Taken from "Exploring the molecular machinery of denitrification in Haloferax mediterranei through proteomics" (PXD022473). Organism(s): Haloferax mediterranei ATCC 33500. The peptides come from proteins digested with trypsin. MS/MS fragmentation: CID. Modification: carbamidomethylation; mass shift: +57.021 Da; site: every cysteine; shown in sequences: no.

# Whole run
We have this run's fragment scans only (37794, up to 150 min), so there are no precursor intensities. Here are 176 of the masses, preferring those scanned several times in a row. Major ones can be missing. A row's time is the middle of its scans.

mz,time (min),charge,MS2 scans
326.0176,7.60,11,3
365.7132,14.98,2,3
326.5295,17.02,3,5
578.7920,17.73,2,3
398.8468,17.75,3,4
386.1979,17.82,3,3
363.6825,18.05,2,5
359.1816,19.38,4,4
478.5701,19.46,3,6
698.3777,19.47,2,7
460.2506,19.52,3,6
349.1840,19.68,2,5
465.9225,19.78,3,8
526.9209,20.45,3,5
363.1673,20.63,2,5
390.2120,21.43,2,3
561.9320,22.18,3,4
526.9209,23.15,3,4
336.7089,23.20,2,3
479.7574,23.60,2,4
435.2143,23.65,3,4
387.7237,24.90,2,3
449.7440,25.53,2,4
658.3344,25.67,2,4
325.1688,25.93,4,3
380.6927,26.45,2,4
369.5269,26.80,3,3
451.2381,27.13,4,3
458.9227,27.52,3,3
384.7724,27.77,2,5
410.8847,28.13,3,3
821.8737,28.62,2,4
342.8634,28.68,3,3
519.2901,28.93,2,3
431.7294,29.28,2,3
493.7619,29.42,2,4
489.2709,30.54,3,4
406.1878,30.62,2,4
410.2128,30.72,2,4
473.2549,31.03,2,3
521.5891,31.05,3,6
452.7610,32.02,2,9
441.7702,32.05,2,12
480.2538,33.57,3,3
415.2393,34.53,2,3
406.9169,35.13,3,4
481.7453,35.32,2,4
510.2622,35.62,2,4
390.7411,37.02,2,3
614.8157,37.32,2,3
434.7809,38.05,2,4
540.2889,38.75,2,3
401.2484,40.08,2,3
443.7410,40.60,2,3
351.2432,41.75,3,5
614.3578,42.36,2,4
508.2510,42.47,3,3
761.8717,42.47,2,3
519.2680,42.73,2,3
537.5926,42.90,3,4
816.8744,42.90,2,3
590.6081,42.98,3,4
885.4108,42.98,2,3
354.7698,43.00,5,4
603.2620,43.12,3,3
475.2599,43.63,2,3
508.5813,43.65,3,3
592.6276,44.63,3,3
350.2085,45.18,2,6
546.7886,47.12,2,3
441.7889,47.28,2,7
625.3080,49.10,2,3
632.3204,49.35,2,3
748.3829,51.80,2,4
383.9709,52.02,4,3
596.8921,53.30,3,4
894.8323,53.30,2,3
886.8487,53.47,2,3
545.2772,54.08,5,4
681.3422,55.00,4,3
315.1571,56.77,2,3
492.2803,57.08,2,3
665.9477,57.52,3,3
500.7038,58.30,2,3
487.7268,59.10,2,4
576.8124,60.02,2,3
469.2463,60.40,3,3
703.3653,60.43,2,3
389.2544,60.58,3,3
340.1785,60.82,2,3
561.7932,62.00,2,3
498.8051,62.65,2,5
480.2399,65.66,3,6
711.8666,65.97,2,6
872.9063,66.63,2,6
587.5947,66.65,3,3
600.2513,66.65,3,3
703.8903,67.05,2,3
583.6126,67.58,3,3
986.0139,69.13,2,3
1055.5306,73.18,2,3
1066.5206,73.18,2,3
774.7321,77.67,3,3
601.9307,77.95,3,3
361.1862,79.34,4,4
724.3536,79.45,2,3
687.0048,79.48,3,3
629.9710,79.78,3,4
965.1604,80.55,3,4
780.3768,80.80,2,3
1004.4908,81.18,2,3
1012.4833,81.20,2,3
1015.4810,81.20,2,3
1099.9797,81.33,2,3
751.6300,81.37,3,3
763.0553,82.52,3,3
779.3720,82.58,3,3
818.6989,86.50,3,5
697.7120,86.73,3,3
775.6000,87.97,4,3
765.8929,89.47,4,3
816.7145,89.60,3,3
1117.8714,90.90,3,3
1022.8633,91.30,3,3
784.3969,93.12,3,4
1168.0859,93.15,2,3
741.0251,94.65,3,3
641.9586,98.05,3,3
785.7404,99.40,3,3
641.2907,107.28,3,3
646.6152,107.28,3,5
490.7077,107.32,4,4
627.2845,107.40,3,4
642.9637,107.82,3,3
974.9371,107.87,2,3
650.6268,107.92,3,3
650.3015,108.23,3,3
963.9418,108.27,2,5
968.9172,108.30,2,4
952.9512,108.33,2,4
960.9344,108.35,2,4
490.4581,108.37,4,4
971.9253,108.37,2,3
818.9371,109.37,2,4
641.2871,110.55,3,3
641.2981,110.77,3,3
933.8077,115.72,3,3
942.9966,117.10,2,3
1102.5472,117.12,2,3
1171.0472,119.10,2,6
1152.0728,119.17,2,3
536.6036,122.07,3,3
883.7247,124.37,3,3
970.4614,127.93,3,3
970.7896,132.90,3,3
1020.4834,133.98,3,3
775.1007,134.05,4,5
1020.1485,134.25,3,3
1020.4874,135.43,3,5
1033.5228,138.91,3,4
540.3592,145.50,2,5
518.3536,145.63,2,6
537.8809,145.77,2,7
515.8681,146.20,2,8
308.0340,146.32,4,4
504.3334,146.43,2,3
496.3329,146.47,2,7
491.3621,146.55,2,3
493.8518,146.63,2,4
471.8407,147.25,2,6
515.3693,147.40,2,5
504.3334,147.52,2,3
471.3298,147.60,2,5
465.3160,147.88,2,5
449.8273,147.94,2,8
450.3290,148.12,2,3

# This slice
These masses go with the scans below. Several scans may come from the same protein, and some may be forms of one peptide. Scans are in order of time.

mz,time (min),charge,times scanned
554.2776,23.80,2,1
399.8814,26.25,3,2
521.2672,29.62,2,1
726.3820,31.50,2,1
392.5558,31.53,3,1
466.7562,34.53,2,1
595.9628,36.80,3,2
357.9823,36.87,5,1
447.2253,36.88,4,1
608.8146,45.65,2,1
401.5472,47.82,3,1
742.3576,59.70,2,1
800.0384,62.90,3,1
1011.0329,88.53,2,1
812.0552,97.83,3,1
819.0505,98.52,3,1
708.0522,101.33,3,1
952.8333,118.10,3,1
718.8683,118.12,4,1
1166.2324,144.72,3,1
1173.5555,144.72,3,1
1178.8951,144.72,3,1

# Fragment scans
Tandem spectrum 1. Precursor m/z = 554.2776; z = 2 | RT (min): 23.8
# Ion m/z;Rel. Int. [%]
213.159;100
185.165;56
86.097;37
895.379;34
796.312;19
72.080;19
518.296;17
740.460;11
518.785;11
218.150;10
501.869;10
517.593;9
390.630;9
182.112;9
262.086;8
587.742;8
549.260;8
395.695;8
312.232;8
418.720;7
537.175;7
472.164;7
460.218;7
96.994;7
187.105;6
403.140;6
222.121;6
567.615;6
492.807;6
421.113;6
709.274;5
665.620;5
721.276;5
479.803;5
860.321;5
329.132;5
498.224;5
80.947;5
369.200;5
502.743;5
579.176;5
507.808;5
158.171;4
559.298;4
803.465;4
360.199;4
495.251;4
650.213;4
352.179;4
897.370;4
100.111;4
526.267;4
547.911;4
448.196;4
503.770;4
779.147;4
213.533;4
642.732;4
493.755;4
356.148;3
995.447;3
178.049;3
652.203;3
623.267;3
Fragment matches: {"V immonium": 72.080, "L/I immonium": 86.097, "a2": 185.165, "internal VS": 187.105, "b2": 213.159, "y2": 218.150, "internal CT": 262.086, "b3": 312.232, "y4": 448.196, "y5": 549.260, "b5": 559.298, "y6": 709.274, "y7": 796.312, "y8": 895.379}
Sequences that fit:
#1 LVVSCTDDAK | high

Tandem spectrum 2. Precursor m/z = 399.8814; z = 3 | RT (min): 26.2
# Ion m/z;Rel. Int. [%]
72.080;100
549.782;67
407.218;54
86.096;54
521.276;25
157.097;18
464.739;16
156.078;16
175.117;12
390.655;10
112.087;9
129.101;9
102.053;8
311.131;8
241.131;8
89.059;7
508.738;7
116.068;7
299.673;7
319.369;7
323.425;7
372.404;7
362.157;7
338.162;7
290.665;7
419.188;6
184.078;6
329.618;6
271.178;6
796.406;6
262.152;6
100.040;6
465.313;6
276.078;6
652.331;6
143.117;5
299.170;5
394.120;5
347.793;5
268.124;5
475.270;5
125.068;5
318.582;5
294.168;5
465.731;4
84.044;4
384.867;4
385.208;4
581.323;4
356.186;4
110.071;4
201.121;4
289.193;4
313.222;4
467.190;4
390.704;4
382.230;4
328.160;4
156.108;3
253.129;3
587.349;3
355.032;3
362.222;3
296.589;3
Fragment matches: {"V immonium": 72.080, "E-H2O immonium": 84.044, "L/I immonium": 86.096, "E immonium": 102.053, "R-NH3 immonium": 112.087, "a2": 129.101, "b2": 157.097, "y1": 175.117, "y5++": 294.168, "b4": 385.208, "y7++": 407.218, "y8++": 464.739, "y9++": 521.276, "y10++": 549.782, "y7-NH3": 796.406}
Sequences that fit:
#1 VGLDPEAANRR | very high

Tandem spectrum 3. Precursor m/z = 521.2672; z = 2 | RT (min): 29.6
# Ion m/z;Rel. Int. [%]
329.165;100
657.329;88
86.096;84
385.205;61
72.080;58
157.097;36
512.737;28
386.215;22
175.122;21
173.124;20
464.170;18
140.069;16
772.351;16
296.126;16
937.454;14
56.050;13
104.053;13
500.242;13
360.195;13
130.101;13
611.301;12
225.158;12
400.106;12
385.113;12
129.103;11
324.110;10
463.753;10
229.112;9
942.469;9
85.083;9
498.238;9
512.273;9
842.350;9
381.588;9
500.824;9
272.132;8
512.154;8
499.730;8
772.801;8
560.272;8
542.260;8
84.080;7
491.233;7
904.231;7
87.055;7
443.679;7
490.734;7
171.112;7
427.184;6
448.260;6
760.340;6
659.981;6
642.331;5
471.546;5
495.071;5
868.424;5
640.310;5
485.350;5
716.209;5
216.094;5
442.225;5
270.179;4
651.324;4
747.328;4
Relative to scan 2, this peptide measures about 156.10 Da lighter. Recurring here: that scan's b2, b4 and y1. Moved by the same mass, divided by the ion's charge: that scan's y7++ to 329.165 (y6++ here).
Fragment matches: {"V immonium": 72.080, "L/I immonium": 86.096, "N immonium": 87.055, "a2": 129.103, "b2": 157.097, "internal GL": 171.112, "y1": 175.122, "b3": 270.179, "y2-NH3": 272.132, "y6++": 329.165, "y3": 360.195, "b4": 385.205, "y5-H2O": 542.260, "y5": 560.272, "b6": 611.301, "y6-NH3": 640.310, "y6": 657.329, "y7": 772.351, "y8-NH3": 868.424, "y9": 942.469}
Sequences that fit:
#1 VGLDPEAANR | very high

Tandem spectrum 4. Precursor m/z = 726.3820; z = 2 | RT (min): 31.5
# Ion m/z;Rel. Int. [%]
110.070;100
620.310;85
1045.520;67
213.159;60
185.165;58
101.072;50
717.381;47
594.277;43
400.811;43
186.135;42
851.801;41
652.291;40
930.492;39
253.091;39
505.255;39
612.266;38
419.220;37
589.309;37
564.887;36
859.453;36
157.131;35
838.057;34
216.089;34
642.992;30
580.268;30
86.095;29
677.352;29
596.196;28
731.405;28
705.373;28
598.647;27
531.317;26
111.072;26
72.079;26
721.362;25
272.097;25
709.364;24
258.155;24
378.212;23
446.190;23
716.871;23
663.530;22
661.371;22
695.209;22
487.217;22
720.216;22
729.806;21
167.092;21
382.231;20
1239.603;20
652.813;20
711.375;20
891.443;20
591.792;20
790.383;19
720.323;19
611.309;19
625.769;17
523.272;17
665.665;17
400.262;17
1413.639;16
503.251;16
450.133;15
Fragment matches: {"V immonium": 72.079, "L/I immonium": 86.095, "Q immonium": 101.072, "H immonium": 110.070, "H immonium isotope": 111.072, "a2": 185.165, "b2": 213.159, "y10++": 523.272, "y5": 531.317, "y11++": 591.792, "y12-H2O++": 611.309, "y12++": 620.310, "prec-H2O++": 717.381, "b7": 721.362, "y7": 731.405, "y8": 859.453, "y9": 930.492, "y10": 1045.520, "y12": 1239.603}
Sequences that fit:
#1 VLGHDAQAESVAVR | very high

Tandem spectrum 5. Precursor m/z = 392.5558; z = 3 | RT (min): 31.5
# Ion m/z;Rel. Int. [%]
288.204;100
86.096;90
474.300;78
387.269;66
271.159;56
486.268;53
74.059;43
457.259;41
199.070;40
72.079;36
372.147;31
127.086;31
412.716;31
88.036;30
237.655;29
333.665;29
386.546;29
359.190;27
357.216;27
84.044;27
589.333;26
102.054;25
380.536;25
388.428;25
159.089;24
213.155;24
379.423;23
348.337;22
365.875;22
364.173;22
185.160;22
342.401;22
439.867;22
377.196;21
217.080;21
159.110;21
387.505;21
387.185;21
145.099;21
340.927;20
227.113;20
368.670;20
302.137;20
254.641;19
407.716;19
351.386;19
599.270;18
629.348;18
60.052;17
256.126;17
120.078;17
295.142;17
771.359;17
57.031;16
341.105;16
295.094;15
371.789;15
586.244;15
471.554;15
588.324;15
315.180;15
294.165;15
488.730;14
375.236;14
Fragment matches: {"V immonium": 72.079, "T immonium": 74.059, "E-H2O immonium": 84.044, "L/I immonium": 86.096, "E immonium": 102.054, "b2-NH3": 227.113, "y4++": 237.655, "y2": 288.204, "b5++": 294.165, "internal DSV": 302.137, "prec-H2O+++": 386.546, "y3": 387.269, "y4": 474.300, "b4": 486.268, "prec++": 588.324, "y5": 589.333, "b7-H2O": 771.359}
Sequences that fit:
#1 SRIETDSVLR | high

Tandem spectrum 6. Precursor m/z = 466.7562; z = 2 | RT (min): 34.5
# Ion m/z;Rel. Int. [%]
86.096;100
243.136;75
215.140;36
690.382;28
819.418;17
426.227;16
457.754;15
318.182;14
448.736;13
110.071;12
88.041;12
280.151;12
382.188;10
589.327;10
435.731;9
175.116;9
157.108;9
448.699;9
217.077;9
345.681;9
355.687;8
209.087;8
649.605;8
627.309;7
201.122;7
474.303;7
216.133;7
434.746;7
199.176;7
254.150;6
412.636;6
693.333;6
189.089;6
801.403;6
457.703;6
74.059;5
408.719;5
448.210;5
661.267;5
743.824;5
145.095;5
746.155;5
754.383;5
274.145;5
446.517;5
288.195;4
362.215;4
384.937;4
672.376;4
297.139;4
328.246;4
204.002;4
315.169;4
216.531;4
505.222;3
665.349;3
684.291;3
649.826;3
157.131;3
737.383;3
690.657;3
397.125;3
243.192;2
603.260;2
Fragment matches: {"T immonium": 74.059, "L/I immonium": 86.096, "y1-H2O": 157.108, "y1": 175.116, "a2": 215.140, "b2": 243.136, "prec-H2O++": 457.754, "y4": 474.303, "y5": 589.327, "b6-H2O": 627.309, "y6-H2O": 672.376, "y6": 690.382, "y7-H2O": 801.403, "y7": 819.418}
Sequences that fit:
#1 IETDSVLR | very high

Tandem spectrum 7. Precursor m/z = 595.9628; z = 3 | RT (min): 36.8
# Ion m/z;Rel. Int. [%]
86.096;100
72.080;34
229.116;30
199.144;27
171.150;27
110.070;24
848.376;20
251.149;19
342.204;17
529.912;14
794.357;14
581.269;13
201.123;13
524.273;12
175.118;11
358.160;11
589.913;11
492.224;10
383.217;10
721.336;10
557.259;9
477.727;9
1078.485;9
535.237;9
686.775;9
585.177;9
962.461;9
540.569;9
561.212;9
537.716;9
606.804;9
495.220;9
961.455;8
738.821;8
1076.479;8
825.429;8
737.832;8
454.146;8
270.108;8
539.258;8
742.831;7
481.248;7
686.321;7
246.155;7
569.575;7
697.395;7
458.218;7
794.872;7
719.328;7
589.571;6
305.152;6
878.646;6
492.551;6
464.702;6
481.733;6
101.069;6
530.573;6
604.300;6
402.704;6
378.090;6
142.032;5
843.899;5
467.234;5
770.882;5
Fragment matches: {"V immonium": 72.080, "L/I immonium": 86.096, "H immonium": 110.070, "a2": 171.150, "y1": 175.118, "b2": 199.144, "y2": 246.155, "internal LH": 251.149, "y3": 383.217, "y8++": 477.727, "y13+++": 529.912, "b10++": 581.269, "y12++": 737.832, "y13++": 794.357, "y7": 825.429, "y14++": 843.899, "b8": 961.455, "b8 isotope": 962.461}
Sequences that fit:
#1 VVLHMDHEEAIEHAR | very high

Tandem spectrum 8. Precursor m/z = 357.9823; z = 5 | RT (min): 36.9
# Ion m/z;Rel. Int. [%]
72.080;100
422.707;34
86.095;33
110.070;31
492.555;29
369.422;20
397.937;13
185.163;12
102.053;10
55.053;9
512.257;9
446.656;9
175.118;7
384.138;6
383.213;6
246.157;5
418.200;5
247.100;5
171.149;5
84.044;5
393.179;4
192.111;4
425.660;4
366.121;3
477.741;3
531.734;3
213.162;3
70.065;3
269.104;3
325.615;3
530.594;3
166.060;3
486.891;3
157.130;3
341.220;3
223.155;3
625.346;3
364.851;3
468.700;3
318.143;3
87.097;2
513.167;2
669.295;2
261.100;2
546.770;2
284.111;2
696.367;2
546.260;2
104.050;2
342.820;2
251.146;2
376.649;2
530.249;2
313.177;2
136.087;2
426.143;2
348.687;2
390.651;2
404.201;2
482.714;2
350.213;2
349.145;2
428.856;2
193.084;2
The same neutral mass as scan 7, in a different charge state and at about the same time. Recurring here: that scan's y1, y2 and y3.
Fragment matches: {"V immonium": 72.080, "E-H2O immonium": 84.044, "L/I immonium": 86.095, "L/I immonium isotope": 87.097, "E immonium": 102.053, "M immonium": 104.050, "H immonium": 110.070, "a2": 171.149, "y1": 175.118, "y3++": 192.111, "y2": 246.157, "internal HM": 269.104, "y5++": 313.177, "y6++": 348.687, "y3": 383.213, "y7-H2O++": 404.201, "y8++": 477.741, "y4": 512.257, "y9++": 546.260, "y5": 625.346, "y11++": 669.295, "y6": 696.367}
Sequences that fit:
#1 VVLHMDHEEAIEHAR | very high

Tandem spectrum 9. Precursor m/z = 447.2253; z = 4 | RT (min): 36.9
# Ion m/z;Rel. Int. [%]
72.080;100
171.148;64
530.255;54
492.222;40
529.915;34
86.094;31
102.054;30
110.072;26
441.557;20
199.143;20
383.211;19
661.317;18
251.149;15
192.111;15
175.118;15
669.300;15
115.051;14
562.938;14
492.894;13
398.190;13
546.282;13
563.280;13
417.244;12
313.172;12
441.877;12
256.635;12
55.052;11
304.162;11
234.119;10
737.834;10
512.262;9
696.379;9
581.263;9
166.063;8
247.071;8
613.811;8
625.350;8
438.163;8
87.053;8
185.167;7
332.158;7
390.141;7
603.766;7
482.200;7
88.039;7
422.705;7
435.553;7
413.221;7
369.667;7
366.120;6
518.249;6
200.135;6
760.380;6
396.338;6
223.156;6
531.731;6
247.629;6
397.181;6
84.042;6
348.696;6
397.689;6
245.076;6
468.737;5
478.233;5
The same neutral mass as scan 8, at another charge and at about the same time. Recurring here: scan 8's y3, y3++, y4, y5, y5++, y6, y6++ and y11++.
Fragment matches: {"V immonium": 72.080, "L/I immonium": 86.094, "D immonium": 88.039, "E immonium": 102.054, "H immonium": 110.072, "a2": 171.148, "y1": 175.118, "y3++": 192.111, "b2": 199.143, "internal LH-CO": 223.156, "y4-H2O++": 247.629, "internal LH": 251.149, "y4++": 256.635, "y5++": 313.172, "y6++": 348.696, "y3": 383.211, "y13++++": 397.689, "y7++": 413.221, "y8-H2O++": 468.737, "y12+++": 492.222, "y4": 512.262, "y13+++": 529.915, "y14+++": 562.938, "b10++": 581.263, "y5": 625.350, "y11++": 669.300, "y6": 696.379, "y12++": 737.834}
Sequences that fit:
#1 VVLHMDHEEAIEHAR | very high
Likely co-fragmented peptide: GGTEHVVDELER [z=3] - b2 115.051, y2 304.162, y3 417.244, b5 482.200, y5 661.317, y6 760.380

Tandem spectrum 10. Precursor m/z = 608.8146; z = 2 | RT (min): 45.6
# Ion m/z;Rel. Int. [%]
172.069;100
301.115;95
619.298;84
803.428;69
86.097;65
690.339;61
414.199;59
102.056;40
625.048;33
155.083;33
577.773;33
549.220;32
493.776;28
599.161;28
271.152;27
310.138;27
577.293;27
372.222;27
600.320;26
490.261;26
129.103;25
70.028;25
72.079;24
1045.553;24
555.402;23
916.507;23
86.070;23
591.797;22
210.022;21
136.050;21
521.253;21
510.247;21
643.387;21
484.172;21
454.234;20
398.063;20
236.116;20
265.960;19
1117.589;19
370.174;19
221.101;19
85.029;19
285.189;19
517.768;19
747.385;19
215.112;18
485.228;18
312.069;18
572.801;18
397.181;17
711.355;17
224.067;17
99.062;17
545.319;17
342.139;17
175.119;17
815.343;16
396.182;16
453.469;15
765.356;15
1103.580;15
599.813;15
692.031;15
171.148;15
Fragment matches: {"L/I immonium": 86.097, "E immonium": 102.056, "b2": 172.069, "y1": 175.119, "b3": 301.115, "b4-H2O": 396.182, "b4": 414.199, "y4": 490.261, "b5-NH3": 510.247, "prec-H2O++": 599.813, "y5": 619.298, "y6": 690.339, "y7": 803.428, "y8": 916.507, "y9": 1045.553}
Sequences that fit:
#1 NGELIAEDSIR | very high

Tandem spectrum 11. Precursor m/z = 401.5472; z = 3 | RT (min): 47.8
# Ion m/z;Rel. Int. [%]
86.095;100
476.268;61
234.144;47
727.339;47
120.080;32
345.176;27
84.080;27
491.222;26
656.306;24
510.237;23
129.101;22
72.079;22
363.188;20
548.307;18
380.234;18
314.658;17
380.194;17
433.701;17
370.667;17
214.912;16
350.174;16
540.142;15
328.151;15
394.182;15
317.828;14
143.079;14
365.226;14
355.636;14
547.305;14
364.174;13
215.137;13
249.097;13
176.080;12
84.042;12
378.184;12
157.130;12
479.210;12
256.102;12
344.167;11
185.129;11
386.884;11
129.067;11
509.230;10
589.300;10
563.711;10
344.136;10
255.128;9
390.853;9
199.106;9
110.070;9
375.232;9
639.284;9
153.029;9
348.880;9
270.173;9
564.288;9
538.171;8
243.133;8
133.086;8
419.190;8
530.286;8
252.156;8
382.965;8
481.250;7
Fragment matches: {"K-NH3 immonium": 84.080, "L/I immonium": 86.095, "H immonium": 110.070, "F immonium": 120.080, "y1-H2O": 129.101, "internal AI": 185.129, "internal LE-CO": 215.137, "y2": 234.144, "internal LE": 243.133, "b2-H2O": 249.097, "y3-H2O": 345.176, "y3": 363.188, "b6++": 364.174, "b3": 380.194, "y4": 476.268, "b4-H2O": 491.222, "b4": 509.230, "y5-NH3": 530.286, "y5": 547.305, "b5": 656.306, "b6": 727.339}
Sequences that fit:
#1 EHLEFAIESK | high

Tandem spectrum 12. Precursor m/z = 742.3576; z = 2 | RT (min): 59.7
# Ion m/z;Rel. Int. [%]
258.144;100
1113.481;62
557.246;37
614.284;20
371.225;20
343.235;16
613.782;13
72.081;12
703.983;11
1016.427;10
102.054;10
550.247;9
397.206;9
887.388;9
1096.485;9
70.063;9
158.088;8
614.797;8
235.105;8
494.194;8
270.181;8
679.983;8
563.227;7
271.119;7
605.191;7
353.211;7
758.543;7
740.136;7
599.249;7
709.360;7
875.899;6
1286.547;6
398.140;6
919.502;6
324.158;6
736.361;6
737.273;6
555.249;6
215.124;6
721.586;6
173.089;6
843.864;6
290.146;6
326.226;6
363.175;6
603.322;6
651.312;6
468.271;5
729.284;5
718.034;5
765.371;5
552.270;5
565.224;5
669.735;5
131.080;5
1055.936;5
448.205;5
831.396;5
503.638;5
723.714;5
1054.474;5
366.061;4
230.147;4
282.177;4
Fragment matches: {"P immonium": 70.063, "V immonium": 72.081, "E immonium": 102.054, "a2": 131.080, "a3": 230.147, "b3": 258.144, "internal GVL": 270.181, "y2": 290.146, "a4": 343.235, "b4-H2O": 353.211, "b4": 371.225, "internal LPEG": 397.206, "y4": 552.270, "y9++": 557.246, "y10++": 613.782, "y7": 887.388, "y8": 1016.427, "y9": 1113.481}
Sequences that fit:
#1 TGVLPEGYDVYDR | very high

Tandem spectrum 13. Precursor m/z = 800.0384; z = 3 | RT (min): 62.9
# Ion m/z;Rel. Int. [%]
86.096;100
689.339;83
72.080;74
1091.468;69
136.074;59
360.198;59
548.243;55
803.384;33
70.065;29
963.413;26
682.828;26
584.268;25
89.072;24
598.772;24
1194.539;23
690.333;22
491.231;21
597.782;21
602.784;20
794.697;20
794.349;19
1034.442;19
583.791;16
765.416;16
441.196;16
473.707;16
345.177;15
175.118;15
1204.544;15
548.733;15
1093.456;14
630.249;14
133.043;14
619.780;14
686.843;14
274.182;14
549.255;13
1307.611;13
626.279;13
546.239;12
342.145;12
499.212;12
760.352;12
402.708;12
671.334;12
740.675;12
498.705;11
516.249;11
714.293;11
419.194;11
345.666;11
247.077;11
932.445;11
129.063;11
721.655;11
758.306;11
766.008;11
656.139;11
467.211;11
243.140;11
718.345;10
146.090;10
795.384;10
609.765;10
Fragment matches: {"P immonium": 70.065, "V immonium": 72.080, "L/I immonium": 86.096, "C(cam) immonium": 133.043, "Y immonium": 136.074, "y1": 175.118, "y6++": 345.177, "y3": 360.198, "y4": 491.231, "y10++": 546.239, "b9++": 548.243, "b10++": 597.782, "y11++": 602.784, "y6-H2O": 671.334, "b12++": 682.828, "y6": 689.339, "b13++": 718.345, "prec-NH3+++": 794.349, "y7": 803.384, "y8": 963.413, "y9": 1034.442, "y10": 1091.468, "b10": 1194.539, "y11": 1204.544, "b11": 1307.611}
Sequences that fit:
#1 VDADRDPYYVLGACNPTMANR | very high

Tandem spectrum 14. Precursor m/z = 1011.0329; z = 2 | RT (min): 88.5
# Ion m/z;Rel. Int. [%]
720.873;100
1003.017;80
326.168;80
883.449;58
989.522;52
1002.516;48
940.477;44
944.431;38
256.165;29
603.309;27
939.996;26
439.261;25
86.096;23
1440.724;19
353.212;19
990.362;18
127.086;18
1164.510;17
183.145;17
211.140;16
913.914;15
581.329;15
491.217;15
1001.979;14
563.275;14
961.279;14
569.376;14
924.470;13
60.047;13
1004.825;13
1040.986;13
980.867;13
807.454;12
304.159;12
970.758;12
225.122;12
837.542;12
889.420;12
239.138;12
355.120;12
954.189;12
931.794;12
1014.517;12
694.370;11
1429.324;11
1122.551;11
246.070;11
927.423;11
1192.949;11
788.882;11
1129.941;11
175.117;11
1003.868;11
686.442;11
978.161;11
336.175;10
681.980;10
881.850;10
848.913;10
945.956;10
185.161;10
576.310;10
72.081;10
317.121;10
Fragment matches: {"V immonium": 72.081, "L/I immonium": 86.096, "y1": 175.117, "b2": 256.165, "y2": 304.159, "internal PID": 326.168, "b3": 353.212, "b5": 581.329, "y5": 603.309, "y13++": 720.873, "y16++": 883.449, "y17++": 939.996, "y8": 944.431, "prec-NH3++": 1002.516, "prec-NH3++ isotope": 1003.017, "y13": 1440.724}
Sequences that fit:
#1 [Carbamyl]-VLPIDPSAIKPEDIGEER | low

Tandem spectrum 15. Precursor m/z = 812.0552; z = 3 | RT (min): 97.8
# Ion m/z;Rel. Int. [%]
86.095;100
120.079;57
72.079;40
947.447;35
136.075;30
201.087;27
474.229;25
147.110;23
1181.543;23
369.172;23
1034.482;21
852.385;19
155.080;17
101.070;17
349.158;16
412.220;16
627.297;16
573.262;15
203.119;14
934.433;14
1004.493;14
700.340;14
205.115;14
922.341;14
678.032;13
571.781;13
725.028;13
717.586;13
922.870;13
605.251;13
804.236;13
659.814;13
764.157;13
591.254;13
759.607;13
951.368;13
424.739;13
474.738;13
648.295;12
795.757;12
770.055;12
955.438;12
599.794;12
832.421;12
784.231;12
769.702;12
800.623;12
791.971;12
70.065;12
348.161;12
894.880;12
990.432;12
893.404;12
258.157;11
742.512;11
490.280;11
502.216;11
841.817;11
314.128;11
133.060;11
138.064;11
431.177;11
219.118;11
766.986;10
Fragment matches: {"P immonium": 70.065, "V immonium": 72.079, "L/I immonium": 86.095, "F immonium": 120.079, "y1": 147.110, "b2": 201.087, "b3": 348.161, "y8++": 474.229, "b6-H2O": 573.262, "b7": 648.295, "b9": 852.385, "y16++": 893.404, "y8": 947.447, "b11-H2O": 1004.493, "y9": 1034.482, "y10": 1181.543}
Sequences that fit:
#1 EAFTAAGFGVATEFSPSEMLNEK selected as M+1 | high

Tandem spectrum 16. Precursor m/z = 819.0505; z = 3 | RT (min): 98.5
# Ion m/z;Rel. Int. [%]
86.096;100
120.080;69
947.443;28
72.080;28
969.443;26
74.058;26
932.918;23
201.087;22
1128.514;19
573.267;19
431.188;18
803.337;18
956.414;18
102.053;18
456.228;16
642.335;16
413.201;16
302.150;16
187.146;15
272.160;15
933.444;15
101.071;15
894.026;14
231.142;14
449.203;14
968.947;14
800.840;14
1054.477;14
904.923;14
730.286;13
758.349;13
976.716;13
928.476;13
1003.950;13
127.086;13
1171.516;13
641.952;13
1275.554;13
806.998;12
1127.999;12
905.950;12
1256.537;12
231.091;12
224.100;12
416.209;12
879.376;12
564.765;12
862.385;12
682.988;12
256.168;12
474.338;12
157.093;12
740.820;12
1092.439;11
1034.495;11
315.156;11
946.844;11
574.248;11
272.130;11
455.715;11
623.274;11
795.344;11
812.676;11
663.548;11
Fragment matches: {"V immonium": 72.080, "L/I immonium": 86.096, "a1": 102.053, "F immonium": 120.080, "b2": 201.087, "internal VAT": 272.160, "b4-H2O": 431.188, "b4": 449.203, "b6-H2O": 573.267, "y17++": 932.918, "b10-H2O": 933.444, "y8": 947.443, "y19++": 1003.950, "y9": 1034.495, "y20++": 1054.477, "y21++": 1127.999, "b13-H2O": 1256.537}
Sequences that fit:
#1 EAFTAAGFGVATEFSPSEMLNEK + a sodium ion in place of a proton (+21.982 Da) (site open) | low

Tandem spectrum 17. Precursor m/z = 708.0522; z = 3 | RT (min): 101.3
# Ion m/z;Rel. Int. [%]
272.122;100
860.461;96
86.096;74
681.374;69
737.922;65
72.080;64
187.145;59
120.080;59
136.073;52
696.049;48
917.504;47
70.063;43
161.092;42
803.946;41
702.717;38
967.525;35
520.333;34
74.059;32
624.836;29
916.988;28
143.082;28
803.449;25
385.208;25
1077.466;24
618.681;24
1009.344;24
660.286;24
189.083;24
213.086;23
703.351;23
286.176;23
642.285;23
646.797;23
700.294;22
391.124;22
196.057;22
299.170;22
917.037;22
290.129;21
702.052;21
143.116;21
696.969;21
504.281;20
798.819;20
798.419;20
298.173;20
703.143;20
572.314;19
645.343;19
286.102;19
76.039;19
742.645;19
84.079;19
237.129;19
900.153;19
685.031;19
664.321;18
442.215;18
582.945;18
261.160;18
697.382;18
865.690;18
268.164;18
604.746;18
Fragment matches: {"P immonium": 70.063, "V immonium": 72.080, "T immonium": 74.059, "L/I immonium": 86.096, "F immonium": 120.080, "a2": 161.092, "b2": 189.083, "b3-H2O": 272.122, "b3": 290.129, "b4-H2O": 385.208, "y11++": 624.836, "y12++": 681.374, "prec-H2O+++": 702.052, "y13++": 737.922, "y14++": 803.449, "y14++ isotope": 803.946, "y15++": 860.461, "y17++": 967.525}
Sequences that fit:
#1 STTINMLLDFVRPTSGTIR | high

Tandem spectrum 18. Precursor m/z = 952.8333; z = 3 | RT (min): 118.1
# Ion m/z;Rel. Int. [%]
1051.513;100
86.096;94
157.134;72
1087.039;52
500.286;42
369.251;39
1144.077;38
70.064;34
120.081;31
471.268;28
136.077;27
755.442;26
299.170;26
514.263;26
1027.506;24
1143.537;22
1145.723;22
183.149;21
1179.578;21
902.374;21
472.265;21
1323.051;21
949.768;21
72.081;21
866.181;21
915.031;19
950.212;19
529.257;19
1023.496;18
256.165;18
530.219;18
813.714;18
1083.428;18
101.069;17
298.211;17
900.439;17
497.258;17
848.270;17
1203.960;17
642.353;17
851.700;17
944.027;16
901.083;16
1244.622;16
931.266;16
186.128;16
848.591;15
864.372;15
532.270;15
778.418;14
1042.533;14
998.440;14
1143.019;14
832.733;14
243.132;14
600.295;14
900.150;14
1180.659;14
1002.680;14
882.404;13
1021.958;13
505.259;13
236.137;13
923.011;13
Fragment matches: nothing assigned
Sequences that fit: unidentified

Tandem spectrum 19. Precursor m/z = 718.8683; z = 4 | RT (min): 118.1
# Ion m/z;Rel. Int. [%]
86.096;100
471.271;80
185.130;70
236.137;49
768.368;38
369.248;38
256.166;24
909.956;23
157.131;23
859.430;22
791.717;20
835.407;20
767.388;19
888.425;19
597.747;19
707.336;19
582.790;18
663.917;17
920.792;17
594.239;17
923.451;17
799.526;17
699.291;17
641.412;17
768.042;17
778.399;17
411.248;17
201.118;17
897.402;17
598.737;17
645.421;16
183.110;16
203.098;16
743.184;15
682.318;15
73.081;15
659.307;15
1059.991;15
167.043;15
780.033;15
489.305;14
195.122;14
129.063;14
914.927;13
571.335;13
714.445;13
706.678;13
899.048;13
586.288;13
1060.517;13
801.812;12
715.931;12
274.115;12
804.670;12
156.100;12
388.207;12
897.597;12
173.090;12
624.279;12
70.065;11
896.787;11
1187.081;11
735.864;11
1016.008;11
Fragment matches: {"P immonium": 70.065, "L/I immonium": 86.096, "a2": 157.131, "b2": 185.130, "y5++": 236.137, "internal ALA": 256.166, "b4": 369.248, "y5": 471.271, "b6": 571.335, "y6": 586.288, "y12++": 597.747, "y15++": 768.368, "y24++": 1187.081}
Sequences that fit:
#1 LALAMALAGSPDLLILDEPSSGLDPAGAR with a calcium ion in place of two protons (+37.947 Da) (unlocalised) | low

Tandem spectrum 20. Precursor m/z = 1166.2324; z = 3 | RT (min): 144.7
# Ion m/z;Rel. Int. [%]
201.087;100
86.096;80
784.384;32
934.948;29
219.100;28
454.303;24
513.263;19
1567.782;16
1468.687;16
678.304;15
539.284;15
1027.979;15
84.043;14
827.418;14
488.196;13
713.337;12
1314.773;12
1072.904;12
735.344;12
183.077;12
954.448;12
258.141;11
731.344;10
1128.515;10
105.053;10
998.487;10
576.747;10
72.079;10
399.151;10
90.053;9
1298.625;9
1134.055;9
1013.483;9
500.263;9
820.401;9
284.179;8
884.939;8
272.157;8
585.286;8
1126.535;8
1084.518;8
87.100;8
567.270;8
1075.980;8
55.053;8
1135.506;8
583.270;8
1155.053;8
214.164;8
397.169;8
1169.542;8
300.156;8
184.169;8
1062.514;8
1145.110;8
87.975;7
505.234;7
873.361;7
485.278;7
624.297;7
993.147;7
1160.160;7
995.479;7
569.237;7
Fragment matches: {"V immonium": 72.079, "E-H2O immonium": 84.043, "L/I immonium": 86.096, "L/I immonium isotope": 87.100, "y1": 90.053, "y2-H2O": 201.087, "y2": 219.100, "internal ADI": 300.156, "b5": 454.303, "y7-H2O": 713.337, "y7": 731.344, "y8-H2O": 784.384, "b11": 1169.542, "b14": 1468.687, "b15": 1567.782}
Sequences that fit:
#1 LVGIAPDNEEMADIVAETGELVDEALANLDGIEA | low

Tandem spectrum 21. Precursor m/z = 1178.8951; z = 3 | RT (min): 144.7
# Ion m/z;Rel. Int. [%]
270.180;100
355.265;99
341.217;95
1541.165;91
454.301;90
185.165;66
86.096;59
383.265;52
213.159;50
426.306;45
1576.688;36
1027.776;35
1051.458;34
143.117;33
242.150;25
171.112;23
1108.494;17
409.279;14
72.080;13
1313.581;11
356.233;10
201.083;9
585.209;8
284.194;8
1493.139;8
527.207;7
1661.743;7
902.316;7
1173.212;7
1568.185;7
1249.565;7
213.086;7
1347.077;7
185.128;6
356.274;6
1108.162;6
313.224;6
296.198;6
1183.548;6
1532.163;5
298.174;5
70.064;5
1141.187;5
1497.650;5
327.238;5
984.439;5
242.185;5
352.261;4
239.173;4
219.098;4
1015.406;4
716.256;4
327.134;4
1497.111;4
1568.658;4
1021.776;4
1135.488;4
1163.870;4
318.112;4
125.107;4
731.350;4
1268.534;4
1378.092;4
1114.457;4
Fragment matches: {"P immonium": 70.064, "V immonium": 72.080, "L/I immonium": 86.096, "a2": 185.165, "y2-H2O": 201.083, "b2": 213.159, "y2": 219.098, "internal GIA": 242.150, "a3": 242.185, "b3": 270.180, "internal IVA": 284.194, "internal MAD": 318.112, "internal VGIA": 341.217, "b4": 383.265, "a5": 426.306, "b5": 454.301, "internal PDNEE": 585.209, "internal PDNEEM": 716.256, "y7": 731.350, "y32+++": 1108.162, "y32+++ isotope": 1108.494, "y11-H2O": 1135.488, "y33+++": 1141.187, "prec-NH3+++": 1173.212, "y12": 1268.534}
Sequences that fit:
#1 LVGIAPDNEEMADIVAETGELVDEALANLDGIEA with a potassium ion in place of a proton (+37.956 Da); the site is not settled | low

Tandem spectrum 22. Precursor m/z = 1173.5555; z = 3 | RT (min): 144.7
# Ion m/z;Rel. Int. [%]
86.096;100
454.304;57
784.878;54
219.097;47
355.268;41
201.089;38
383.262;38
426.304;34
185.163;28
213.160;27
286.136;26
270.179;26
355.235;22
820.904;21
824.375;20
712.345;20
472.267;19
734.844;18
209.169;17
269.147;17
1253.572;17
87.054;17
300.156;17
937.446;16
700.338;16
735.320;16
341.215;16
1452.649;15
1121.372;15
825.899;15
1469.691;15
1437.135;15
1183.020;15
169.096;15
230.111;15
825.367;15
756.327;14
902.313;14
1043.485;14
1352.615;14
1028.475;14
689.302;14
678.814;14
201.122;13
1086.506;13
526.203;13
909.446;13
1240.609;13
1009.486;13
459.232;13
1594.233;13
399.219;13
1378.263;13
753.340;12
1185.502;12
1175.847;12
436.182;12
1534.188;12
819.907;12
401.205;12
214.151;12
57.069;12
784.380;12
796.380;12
Fragment matches: {"L/I immonium": 86.096, "N immonium": 87.054, "a2": 185.163, "y2-H2O": 201.089, "b2": 213.160, "y2": 219.097, "b3": 270.179, "internal ADI": 300.156, "internal VGIA": 341.215, "a4": 355.268, "b4": 383.262, "internal ADIV": 399.219, "a5": 426.304, "internal ANLD[Cation:Na]": 436.182, "b5": 454.304, "y5": 526.203, "y7-H2O": 735.320, "y7": 753.340, "y8": 824.375, "y9": 937.446, "b12": 1240.609}
Sequences that fit:
#1 LVGIAPDNEEMADIVAETGELVDEALANLDGIEA plus a sodium ion in place of a proton (+21.982 Da), site not determined | low

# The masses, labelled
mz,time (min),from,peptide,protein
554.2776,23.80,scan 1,LVVSCTDDAK,ccmA
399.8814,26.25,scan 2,VGLDPEAANRR,ccmA
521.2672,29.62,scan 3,VGLDPEAANR,ccmA
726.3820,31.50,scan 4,VLGHDAQAESVAVR,ccmA
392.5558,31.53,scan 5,SRIETDSVLR,ccmA
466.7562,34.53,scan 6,IETDSVLR,ccmA
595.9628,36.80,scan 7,VVLHMDHEEAIEHAR,DUF302 domain-containing protein (I3R2F7)
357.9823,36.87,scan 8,VVLHMDHEEAIEHAR,DUF302 domain-containing protein (I3R2F7)
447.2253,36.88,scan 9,VVLHMDHEEAIEHAR,DUF302 domain-containing protein (I3R2F7)
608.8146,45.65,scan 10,NGELIAEDSIR,ccmA
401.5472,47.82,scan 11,EHLEFAIESK,ccmA
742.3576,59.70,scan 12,TGVLPEGYDVYDR,ccmA
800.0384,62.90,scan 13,VDADRDPYYVLGACNPTMANR,DUF302 domain-containing protein (I3R2F7)
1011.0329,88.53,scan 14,[Carbamyl]-VLPIDPSAIKPEDIGEER (only a guess),"DUF302 domain-containing protein (I3R2F7), if the peptide is right"
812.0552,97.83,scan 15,EAFTAAGFGVATEFSPSEMLNEK selected as M+1,DUF302 domain-containing protein (I3R2F7)
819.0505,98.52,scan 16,EAFTAAGFGVATEFSPSEMLNEK + a sodium ion in place of a proton (+21.982 Da) (site open) (only a guess),"DUF302 domain-containing protein (I3R2F7), if the peptide is right"
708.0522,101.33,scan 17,STTINMLLDFVRPTSGTIR,ccmA
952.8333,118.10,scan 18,unknown,-
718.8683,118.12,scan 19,"LALAMALAGSPDLLILDEPSSGLDPAGAR and a calcium ion in place of two protons (+37.947 Da), position not fixed by the fragments (only a guess)","ccmA, if the peptide is right"
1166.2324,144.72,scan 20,LVGIAPDNEEMADIVAETGELVDEALANLDGIEA (uncertain),"DUF302 domain-containing protein (I3R2F7), if the peptide is right"
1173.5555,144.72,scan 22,LVGIAPDNEEMADIVAETGELVDEALANLDGIEA with a sodium ion in place of a proton (+21.982 Da); the site is not settled (only a guess),"DUF302 domain-containing protein (I3R2F7), if the peptide is right"
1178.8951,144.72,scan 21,"LVGIAPDNEEMADIVAETGELVDEALANLDGIEA plus a potassium ion in place of a proton (+37.956 Da), site not determined (only a guess)","DUF302 domain-containing protein (I3R2F7), if the peptide is right"

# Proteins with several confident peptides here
- Scans 1, 2, 3, 4, 5, 6, 10, 11, 12 and 17: 10 peptides of ABC transporter ATP-binding protein (ccmA, I3R8X5). These scans cover residues 58-90, 93-105, 110-119, 132-142, 220-230, 234-243 and 271-280 of its 321 residues. Scan 19 may belong here too.
- Scans 7, 8, 9, 13 and 15: 3 peptides of DUF302 domain-containing protein (HFX_0694, I3R2F7). These scans cover residues 20-78 of its 151 residues. Scans 14, 16, 20, 21 and 22 may belong here too.